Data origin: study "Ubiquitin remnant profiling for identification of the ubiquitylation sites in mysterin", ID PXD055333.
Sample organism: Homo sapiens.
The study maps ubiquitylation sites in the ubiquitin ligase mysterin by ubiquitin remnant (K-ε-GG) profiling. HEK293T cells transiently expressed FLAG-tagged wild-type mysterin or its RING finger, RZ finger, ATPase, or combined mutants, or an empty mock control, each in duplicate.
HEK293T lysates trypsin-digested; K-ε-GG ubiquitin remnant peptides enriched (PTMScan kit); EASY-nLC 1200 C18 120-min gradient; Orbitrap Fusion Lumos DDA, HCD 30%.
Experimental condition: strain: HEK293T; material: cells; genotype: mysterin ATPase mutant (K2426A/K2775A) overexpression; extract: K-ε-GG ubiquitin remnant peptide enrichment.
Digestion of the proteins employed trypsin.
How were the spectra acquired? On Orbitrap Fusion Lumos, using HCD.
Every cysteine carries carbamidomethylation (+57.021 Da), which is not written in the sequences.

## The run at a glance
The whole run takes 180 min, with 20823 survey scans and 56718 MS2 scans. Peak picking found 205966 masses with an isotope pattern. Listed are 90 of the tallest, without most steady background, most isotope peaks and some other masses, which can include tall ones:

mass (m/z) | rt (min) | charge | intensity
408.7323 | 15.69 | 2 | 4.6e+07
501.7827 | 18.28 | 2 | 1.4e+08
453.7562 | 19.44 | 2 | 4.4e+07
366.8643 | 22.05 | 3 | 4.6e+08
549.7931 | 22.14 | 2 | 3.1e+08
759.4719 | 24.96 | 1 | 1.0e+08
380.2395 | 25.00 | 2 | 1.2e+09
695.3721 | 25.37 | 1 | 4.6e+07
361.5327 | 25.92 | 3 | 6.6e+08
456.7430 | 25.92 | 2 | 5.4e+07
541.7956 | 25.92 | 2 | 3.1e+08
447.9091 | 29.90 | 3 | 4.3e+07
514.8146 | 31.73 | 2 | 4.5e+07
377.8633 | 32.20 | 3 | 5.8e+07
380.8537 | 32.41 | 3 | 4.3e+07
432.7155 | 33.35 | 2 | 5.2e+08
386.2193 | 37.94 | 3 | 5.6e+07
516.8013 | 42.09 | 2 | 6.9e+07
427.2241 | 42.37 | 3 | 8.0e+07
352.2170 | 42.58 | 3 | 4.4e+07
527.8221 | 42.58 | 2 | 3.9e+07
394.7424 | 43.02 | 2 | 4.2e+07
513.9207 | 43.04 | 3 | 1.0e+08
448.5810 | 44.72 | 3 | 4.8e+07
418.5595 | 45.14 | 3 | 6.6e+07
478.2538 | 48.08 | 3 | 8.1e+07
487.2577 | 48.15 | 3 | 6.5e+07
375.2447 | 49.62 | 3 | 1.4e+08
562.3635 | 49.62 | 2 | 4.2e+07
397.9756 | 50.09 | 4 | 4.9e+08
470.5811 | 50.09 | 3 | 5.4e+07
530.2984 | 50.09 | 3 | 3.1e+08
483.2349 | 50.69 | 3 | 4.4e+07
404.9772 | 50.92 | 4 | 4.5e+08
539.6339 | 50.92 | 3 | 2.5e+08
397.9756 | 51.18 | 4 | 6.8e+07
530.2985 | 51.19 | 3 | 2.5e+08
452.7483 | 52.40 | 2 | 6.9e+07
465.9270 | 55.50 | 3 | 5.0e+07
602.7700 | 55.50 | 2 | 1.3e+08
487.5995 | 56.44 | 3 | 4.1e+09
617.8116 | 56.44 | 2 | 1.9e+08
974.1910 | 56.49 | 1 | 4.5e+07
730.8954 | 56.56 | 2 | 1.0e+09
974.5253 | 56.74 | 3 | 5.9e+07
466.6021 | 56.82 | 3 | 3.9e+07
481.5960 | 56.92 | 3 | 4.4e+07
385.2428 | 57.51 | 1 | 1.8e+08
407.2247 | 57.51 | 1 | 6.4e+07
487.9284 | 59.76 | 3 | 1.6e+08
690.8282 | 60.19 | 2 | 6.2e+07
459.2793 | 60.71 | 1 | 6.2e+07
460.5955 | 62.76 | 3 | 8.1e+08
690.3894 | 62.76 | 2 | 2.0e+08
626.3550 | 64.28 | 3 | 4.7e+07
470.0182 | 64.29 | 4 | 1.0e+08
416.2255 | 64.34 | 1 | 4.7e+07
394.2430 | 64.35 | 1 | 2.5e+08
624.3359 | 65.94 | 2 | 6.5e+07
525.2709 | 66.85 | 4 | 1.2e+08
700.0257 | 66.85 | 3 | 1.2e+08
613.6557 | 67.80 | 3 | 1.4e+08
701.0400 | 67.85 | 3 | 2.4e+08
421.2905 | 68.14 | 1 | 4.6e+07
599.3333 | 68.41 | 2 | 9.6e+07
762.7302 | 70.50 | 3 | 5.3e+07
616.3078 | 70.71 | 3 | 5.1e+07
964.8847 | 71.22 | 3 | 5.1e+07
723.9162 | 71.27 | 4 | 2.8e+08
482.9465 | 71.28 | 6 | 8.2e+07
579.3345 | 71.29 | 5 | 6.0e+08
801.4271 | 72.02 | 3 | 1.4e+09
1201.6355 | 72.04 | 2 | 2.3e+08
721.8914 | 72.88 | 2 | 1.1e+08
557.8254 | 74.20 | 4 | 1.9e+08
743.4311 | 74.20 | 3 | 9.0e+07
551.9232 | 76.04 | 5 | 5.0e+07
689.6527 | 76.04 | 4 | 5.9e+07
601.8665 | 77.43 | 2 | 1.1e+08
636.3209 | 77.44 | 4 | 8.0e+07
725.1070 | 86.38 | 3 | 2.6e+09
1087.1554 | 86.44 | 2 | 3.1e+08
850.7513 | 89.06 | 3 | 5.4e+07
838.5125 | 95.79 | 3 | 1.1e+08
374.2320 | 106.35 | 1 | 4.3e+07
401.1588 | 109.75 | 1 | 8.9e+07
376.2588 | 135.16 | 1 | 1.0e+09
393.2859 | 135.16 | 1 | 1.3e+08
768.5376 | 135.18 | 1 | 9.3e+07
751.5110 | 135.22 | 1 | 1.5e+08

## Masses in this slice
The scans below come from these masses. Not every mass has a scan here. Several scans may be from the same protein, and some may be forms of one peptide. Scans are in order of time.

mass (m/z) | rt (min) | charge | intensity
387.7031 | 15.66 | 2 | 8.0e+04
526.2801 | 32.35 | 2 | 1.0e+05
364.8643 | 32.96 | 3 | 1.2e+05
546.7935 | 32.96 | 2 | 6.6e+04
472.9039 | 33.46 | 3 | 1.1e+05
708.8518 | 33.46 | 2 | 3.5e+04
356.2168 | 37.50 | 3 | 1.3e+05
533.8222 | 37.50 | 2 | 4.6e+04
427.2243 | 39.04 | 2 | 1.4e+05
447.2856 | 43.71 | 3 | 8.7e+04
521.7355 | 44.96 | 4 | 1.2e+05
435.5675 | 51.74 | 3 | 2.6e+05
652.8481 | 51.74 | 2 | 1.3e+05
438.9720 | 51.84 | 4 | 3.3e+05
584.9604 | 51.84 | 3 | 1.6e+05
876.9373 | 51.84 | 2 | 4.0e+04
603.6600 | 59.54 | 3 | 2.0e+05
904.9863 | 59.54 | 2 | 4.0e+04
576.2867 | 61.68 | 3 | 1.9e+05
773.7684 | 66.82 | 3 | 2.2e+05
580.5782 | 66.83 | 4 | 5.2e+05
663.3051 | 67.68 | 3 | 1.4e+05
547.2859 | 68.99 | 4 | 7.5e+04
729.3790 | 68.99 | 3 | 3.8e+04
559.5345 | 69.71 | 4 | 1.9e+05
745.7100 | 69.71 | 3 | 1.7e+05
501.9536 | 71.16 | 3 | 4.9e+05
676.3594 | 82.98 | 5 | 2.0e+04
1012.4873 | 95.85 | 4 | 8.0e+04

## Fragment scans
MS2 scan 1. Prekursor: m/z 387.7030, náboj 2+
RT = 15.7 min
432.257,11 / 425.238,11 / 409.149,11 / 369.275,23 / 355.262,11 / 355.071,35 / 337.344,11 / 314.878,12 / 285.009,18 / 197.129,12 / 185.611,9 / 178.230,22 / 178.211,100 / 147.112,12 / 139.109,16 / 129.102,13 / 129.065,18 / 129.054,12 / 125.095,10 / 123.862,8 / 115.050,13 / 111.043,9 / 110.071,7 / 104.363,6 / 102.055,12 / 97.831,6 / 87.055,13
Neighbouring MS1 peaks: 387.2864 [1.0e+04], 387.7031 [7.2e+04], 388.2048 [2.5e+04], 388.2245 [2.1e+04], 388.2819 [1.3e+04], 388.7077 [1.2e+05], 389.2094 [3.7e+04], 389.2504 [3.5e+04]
Rank 1: unknown

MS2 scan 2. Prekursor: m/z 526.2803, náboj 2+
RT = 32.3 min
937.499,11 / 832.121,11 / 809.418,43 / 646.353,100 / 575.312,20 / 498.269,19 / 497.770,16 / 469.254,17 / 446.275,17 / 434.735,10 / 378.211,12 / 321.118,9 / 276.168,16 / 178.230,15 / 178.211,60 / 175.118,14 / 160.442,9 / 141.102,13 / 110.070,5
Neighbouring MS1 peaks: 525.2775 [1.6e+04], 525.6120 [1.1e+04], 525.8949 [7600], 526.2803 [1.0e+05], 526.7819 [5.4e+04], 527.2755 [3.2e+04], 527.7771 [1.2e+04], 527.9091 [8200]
Rank 1: K(gg)YAEAVTR
Match confidence: 0.99
Alternatives: none in contention
Peak identities: 175.118 = y1, 276.168 = y2, 378.211 = a2, 446.275 = y4, 575.312 = y5, 646.353 = y6, 809.418 = y7

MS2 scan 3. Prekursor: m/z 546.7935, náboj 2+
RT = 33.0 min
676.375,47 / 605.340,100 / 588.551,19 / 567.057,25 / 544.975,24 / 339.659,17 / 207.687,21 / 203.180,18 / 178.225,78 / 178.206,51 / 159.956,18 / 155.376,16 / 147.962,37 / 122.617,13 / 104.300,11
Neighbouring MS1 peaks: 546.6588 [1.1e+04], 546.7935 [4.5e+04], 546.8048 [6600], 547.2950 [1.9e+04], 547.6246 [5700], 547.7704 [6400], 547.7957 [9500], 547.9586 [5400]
Rank 1: SSK(gg)APAYVR
Match confidence: 0.90
Alternatives: none in contention
Peak identities: 605.340 = y5, 676.375 = y6

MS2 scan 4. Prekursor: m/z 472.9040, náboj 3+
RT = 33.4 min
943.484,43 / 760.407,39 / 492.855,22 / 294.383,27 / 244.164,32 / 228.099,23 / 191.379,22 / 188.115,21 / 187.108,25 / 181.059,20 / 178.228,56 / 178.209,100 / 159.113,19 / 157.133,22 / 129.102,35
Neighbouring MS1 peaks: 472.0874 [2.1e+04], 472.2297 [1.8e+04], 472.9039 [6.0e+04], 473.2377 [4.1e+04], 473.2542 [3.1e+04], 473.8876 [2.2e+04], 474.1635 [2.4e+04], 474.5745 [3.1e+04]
Rank 1: VSSAEGAAK(gg)EEPK
Match confidence: 0.90
Alternatives: none in contention
Peak identities: 129.102 = y1-H2O, 159.113 = a2, 187.108 = b2, 244.164 = y2, 943.484 = y8

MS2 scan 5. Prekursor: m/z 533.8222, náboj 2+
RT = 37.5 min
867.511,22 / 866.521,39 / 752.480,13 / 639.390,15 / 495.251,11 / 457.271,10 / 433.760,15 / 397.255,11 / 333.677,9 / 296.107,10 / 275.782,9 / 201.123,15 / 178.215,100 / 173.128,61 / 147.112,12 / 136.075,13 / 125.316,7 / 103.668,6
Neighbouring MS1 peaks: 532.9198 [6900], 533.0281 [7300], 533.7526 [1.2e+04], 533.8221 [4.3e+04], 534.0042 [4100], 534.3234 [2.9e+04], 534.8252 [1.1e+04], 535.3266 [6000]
Rank 1: SLNLK(gg)HIK
Match confidence: 0.99
Alternatives: none in contention
Peak identities: 147.112 = y1, 173.128 = a2, 201.123 = b2, 397.255 = y3, 433.760 = y6++, 639.390 = y4, 752.480 = y5, 866.521 = y6

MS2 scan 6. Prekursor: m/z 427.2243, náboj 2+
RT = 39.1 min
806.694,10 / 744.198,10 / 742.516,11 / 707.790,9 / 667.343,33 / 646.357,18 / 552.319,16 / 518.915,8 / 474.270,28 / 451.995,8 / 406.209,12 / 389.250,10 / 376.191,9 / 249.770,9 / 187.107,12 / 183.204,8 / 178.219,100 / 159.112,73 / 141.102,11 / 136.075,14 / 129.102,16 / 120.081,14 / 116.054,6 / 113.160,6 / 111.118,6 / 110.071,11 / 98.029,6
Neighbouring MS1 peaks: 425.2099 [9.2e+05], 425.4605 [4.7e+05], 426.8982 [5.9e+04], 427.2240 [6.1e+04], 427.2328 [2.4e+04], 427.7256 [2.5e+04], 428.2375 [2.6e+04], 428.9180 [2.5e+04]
Rank 1: no peptide assigned

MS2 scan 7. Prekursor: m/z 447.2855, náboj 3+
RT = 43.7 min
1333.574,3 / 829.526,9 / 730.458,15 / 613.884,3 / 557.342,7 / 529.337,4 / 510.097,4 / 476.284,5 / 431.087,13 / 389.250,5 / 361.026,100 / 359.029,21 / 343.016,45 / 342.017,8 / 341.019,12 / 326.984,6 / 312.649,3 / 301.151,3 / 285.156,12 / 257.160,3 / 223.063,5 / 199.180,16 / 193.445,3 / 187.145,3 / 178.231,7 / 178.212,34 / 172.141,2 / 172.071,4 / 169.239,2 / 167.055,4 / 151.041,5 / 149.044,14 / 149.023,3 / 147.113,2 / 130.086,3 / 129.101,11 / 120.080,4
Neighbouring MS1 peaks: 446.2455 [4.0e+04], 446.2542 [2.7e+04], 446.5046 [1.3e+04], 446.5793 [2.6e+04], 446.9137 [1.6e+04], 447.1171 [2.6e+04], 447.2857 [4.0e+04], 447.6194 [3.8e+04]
Rank 1: LLGNLVVK(gg)NKK
Match confidence: 0.70
Alternatives: LLGNLVVKNK(gg)K (0.30)
Peak identities for the leading candidate: 129.101 = y1-H2O, 130.086 = y1-NH3, 147.113 = y1, 199.180 = a2, 389.250 = y3, 557.342 = y9++, 613.884 = y10++, 730.458 = y5, 829.526 = y6

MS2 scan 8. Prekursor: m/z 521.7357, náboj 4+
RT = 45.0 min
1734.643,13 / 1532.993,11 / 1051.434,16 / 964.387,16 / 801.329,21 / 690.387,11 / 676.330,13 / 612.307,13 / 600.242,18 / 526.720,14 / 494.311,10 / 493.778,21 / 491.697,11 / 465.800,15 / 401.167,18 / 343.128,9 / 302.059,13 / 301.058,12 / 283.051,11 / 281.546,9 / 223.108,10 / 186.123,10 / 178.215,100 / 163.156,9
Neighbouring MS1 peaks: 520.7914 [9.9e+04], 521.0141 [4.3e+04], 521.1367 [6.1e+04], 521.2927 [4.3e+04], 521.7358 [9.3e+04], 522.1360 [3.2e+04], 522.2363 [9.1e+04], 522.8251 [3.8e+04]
Rank 1: VSK(gg)ASADLM(ox)SYCEEHAR
Match confidence: 0.60
Alternatives: none in contention
Peak identities: 401.167 = y6++, 801.329 = y6, 964.387 = y7, 1051.434 = y8

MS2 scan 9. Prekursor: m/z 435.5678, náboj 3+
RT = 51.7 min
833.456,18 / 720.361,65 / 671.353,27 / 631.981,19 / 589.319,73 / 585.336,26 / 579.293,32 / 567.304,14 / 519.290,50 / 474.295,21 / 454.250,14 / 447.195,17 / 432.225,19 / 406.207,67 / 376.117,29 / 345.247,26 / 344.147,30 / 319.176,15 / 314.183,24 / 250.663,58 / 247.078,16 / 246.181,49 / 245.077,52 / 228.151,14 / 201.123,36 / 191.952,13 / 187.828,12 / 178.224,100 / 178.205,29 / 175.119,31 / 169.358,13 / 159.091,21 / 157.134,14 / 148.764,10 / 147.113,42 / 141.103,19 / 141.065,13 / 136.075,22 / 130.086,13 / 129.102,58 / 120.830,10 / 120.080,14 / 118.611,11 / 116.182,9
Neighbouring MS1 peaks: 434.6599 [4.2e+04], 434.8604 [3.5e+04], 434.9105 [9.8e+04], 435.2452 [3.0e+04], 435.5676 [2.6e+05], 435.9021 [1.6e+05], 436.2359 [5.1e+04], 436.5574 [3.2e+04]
Rank 1: GTK(gg)ALMDEVVK
Match confidence: 0.99
Alternatives: none in contention
Peak identities: 129.102 = y1-H2O, 130.086 = y1-NH3, 141.065 = b2-H2O, 147.113 = y1, 246.181 = y2, 344.147 = internal DEV, 345.247 = y3, 376.117 = internal MDE, 474.295 = y4, 585.336 = b5, 589.319 = y5, 720.361 = y6

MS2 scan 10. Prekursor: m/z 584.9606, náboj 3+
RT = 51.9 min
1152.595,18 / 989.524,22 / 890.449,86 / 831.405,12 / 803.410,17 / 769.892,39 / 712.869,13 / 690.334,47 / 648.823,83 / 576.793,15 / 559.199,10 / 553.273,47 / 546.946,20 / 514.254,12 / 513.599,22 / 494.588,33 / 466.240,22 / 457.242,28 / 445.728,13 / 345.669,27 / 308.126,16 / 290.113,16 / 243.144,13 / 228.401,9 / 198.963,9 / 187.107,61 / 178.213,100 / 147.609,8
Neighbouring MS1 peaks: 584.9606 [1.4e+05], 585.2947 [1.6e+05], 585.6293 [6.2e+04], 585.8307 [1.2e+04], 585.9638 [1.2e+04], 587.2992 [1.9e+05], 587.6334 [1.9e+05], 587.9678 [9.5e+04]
Rank 1: DVK(gg)GSYVSIHSSGFR
Match confidence: 0.99
Alternatives: none in contention
Peak identities: 187.107 = a2, 290.113 = internal GSY-H2O, 308.126 = internal GSY, 345.669 = y6++, 445.728 = y8++, 457.242 = b3, 466.240 = y4, 513.599 = y13+++, 514.254 = b4, 553.273 = y5, 576.793 = y10++, 648.823 = y12++, 690.334 = y6, 769.892 = y13++, 803.410 = y7, 890.449 = y8, 989.524 = y9, 1152.595 = y10

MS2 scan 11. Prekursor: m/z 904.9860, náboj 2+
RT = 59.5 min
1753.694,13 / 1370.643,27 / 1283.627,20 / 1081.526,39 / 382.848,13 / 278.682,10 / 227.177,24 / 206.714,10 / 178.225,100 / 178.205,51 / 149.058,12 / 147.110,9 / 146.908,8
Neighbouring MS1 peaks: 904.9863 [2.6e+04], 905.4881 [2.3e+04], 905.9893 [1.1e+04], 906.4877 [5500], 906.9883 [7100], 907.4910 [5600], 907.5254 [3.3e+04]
Rank 1: LLIVSTTPYSEK(gg)DTK
Match confidence: 0.85
Alternatives: none in contention
Peak identities: 147.110 = y1, 227.177 = b2, 1081.526 = y8, 1283.627 = y10, 1370.643 = y11

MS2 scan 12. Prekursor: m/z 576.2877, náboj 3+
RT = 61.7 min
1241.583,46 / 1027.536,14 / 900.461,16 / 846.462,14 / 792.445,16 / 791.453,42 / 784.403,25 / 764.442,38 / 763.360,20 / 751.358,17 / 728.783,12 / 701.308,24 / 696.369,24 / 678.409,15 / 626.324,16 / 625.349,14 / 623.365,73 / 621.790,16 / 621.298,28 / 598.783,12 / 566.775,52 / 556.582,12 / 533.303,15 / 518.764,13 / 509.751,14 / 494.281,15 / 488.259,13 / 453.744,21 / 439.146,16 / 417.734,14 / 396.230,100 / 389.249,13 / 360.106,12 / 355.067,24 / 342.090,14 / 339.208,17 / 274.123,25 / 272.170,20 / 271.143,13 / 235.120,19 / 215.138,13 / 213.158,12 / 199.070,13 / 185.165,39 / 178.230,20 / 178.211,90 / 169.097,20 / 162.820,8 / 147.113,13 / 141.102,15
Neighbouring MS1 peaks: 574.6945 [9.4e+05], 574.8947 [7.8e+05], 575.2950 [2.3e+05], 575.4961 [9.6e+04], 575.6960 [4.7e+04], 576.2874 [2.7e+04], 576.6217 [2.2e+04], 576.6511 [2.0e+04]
Rank 1: LVICPDEGFYK(gg)SGK
Match confidence: 0.80
Alternatives: LVICPDEGFYKSGK(gg) (0.15)
Peak identities for the leading candidate: 147.113 = y1, 185.165 = a2, 213.158 = b2, 533.303 = y4, 621.298 = y10++, 696.369 = y5, 701.308 = y11++, 900.461 = y7, 1241.583 = y10

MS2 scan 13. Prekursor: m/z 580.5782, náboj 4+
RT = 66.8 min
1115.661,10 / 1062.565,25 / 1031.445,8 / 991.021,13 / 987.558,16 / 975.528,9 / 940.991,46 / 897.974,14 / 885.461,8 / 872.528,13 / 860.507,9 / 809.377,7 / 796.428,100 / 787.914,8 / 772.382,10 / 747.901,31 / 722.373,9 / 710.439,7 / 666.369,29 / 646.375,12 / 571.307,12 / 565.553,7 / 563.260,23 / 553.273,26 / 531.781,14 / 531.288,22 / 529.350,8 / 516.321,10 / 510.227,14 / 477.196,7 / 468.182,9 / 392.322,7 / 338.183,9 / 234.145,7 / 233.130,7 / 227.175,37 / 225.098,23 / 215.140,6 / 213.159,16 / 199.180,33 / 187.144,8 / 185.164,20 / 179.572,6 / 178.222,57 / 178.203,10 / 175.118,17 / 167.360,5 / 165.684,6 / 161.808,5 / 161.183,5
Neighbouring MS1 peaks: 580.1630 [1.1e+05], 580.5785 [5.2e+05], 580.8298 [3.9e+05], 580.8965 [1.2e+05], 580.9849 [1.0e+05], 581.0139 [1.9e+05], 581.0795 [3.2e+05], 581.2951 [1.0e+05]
Rank 1: LLIVSTTPYSEKDTK(gg)QILR
Match confidence: 0.99
Alternatives: none in contention
Peak identities: 175.118 = y1, 185.164 = internal IV-CO, 199.180 = a2, 213.159 = internal IV, 227.175 = b2, 477.196 = internal PYSE, 529.350 = y4, 531.288 = y12+++, 666.369 = y10++, 710.439 = b7-H2O, 747.901 = y11++, 787.914 = y12-NH3++, 796.428 = y12++, 872.528 = y6, 940.991 = y15++, 987.558 = y7, 1115.661 = y8

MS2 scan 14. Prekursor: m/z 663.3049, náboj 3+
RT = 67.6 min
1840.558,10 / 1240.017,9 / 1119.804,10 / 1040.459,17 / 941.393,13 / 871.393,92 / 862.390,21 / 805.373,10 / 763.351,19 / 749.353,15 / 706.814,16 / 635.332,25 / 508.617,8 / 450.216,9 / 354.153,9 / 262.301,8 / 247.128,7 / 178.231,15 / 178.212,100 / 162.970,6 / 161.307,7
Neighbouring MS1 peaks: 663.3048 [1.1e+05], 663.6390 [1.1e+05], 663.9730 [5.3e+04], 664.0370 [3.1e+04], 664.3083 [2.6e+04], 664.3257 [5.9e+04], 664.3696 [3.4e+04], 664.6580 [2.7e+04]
Rank 1: unassigned

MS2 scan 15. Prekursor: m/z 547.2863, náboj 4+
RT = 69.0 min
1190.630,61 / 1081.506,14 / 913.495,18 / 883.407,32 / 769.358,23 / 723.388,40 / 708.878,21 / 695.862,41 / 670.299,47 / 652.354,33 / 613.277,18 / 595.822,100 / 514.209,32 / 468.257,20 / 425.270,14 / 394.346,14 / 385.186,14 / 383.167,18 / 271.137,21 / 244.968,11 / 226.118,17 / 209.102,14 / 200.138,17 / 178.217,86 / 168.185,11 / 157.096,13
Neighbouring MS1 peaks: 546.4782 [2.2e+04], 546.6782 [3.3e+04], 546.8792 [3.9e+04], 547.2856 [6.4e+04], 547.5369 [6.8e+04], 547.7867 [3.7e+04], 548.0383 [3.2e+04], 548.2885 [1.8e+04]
Rank 1: AHSSMVGVNLPQK(gg)AGGFLMK
Match confidence: 0.99
Alternatives: none in contention
Peak identities: 157.096 = internal VG, 209.102 = b2, 226.118 = internal PQ, 383.167 = b4, 385.186 = b8++, 468.257 = internal PQK(gg), 514.209 = b5, 595.822 = y10++, 613.277 = b6, 652.354 = y6, 670.299 = b7, 723.388 = y7, 769.358 = b8, 883.407 = b9, 1190.630 = y10

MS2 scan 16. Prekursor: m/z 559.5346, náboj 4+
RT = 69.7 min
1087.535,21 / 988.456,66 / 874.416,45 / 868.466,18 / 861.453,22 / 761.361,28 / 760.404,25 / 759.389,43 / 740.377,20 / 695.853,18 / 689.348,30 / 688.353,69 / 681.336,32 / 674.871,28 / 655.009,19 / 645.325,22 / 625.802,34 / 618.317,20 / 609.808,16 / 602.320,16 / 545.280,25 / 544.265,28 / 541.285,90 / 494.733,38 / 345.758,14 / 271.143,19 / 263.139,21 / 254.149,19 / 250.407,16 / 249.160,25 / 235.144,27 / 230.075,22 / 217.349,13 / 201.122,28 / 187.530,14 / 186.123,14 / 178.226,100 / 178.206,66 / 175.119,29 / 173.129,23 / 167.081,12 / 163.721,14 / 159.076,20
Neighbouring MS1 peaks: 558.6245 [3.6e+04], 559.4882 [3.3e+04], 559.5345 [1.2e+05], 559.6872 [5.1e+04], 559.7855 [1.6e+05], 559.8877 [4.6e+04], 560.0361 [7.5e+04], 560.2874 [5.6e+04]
Rank 1: ASLSK(gg)LGDVYVNDAFGTAHR
Match confidence: 0.99
Alternatives: none in contention
Peak identities: 159.076 = b2, 173.129 = internal SL-CO, 175.119 = y1, 201.122 = internal SL, 230.075 = internal ND, 235.144 = internal VY-CO, 254.149 = b3-H2O, 263.139 = internal VY, 271.143 = y5++, 494.733 = y9++, 541.285 = y5, 544.265 = y10++, 625.802 = y11++, 688.353 = y6, 759.389 = y7, 761.361 = y14++, 868.466 = b8-H2O, 874.416 = y8, 988.456 = y9, 1087.535 = y10

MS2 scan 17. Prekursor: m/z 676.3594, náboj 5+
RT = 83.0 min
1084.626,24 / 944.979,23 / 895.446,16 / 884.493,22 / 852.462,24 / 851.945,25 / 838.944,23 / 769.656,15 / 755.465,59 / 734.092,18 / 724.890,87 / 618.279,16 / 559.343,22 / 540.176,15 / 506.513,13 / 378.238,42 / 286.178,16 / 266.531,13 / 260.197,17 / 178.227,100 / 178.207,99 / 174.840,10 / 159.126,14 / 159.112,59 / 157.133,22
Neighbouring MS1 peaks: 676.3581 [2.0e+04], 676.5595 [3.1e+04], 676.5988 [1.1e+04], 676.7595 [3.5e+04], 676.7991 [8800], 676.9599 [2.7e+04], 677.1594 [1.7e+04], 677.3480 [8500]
Rank 1: SVVLMSHLGRPDGVPMPDK(gg)YSLEPVAVELK
Match confidence: 0.90
Alternatives: none in contention
Peak identities: 159.112 = a2, 260.197 = y2, 286.178 = b3, 378.238 = y7++, 559.343 = y5, 724.890 = b14++, 755.465 = y7, 838.944 = b16++, 884.493 = y8, 944.979 = b18++, 1084.626 = y10

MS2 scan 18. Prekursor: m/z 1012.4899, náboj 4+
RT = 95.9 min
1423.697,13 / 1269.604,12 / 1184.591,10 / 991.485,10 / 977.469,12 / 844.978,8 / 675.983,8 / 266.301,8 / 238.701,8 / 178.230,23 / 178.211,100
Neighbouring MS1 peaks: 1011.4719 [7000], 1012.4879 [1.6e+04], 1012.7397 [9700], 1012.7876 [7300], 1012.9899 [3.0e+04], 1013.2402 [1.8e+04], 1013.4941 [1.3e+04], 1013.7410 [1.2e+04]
Rank 1: LQQQLEEAEGRDPQGAMVICEQLGDLFSK(gg)AGDFPR
Match confidence: 0.60
Alternatives: none in contention
Peak identities: 977.469 = y16++, 991.485 = y8, 1184.591 = y20++, 1423.697 = y12

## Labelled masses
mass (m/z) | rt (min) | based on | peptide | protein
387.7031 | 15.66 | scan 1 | unknown | -
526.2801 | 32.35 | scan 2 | K(gg)YAEAVTR | PGK1
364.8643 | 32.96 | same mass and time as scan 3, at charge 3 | SSK(gg)APAYVR | TELO2
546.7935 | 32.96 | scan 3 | SSK(gg)APAYVR | TELO2
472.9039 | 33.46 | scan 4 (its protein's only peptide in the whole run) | VSSAEGAAK(gg)EEPK | HMGN1 (rests on one peptide)
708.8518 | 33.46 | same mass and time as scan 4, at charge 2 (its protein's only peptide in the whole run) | VSSAEGAAK(gg)EEPK | HMGN1 (rests on one peptide)
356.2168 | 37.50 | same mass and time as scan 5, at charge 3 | SLNLK(gg)HIK | DDX39B
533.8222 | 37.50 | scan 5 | SLNLK(gg)HIK | DDX39B
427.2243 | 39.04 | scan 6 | unknown | -
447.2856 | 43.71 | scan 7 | LLGNLVVK(gg)NKK (site uncertain) | TELO2
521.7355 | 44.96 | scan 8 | VSK(gg)ASADLM(ox)SYCEEHAR (uncertain) | GNG12, if the peptide is right
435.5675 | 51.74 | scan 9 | GTK(gg)ALMDEVVK | PGK1
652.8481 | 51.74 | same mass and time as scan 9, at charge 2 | GTK(gg)ALMDEVVK | PGK1
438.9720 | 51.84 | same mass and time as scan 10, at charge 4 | DVK(gg)GSYVSIHSSGFR | DDX39B
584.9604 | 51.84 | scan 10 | DVK(gg)GSYVSIHSSGFR | DDX39B
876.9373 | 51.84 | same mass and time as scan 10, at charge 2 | DVK(gg)GSYVSIHSSGFR | DDX39B
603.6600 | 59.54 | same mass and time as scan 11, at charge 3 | LLIVSTTPYSEK(gg)DTK | RUVBL2
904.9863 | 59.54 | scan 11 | LLIVSTTPYSEK(gg)DTK | RUVBL2
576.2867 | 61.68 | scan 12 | LVICPDEGFYK(gg)SGK (site uncertain) | UBE2M
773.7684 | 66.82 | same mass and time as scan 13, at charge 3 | LLIVSTTPYSEKDTK(gg)QILR | RUVBL2
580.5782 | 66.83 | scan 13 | LLIVSTTPYSEKDTK(gg)QILR | RUVBL2
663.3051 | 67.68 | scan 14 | unknown | -
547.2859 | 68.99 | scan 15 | AHSSMVGVNLPQK(gg)AGGFLMK | PGK1
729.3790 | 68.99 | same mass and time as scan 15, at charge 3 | AHSSMVGVNLPQK(gg)AGGFLMK | PGK1
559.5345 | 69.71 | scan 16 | ASLSK(gg)LGDVYVNDAFGTAHR | PGK1 (or a close relative)
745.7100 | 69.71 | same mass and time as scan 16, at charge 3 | ASLSK(gg)LGDVYVNDAFGTAHR | PGK1 (or a close relative)
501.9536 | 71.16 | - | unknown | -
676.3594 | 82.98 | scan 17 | SVVLMSHLGRPDGVPMPDK(gg)YSLEPVAVELK | PGK1
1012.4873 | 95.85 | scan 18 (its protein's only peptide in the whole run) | LQQQLEEAEGRDPQGAMVICEQLGDLFSK(gg)AGDFPR (uncertain) | TONSL, if the peptide is right (rests on one peptide)

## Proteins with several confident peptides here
- Scans 2, 9, 15, 16 and 17: 5 peptides of Phosphoglycerate kinase 1 (PGK1, P00558). These scans cover residues 57-86, 152-191, 323-330 and 351-361 of its 417 residues. 1 of the peptides could also come from a close relative.
- Scans 3 and 7: 2 peptides of Telomere length regulation protein TEL2 homolog (TELO2, Q9Y4R8). These scans cover residues 284-294 and 508-516 of its 837 residues.
- Scans 5 and 10: 2 peptides of Spliceosome RNA helicase DDX39B (DDX39B, Q13838). These scans cover residues 34-48 and 184-191 of its 428 residues.
- Scans 11 and 13: 2 peptides of RuvB-like 2 (RUVBL2, Q9Y230). These scans cover residues 354-372 of its 463 residues.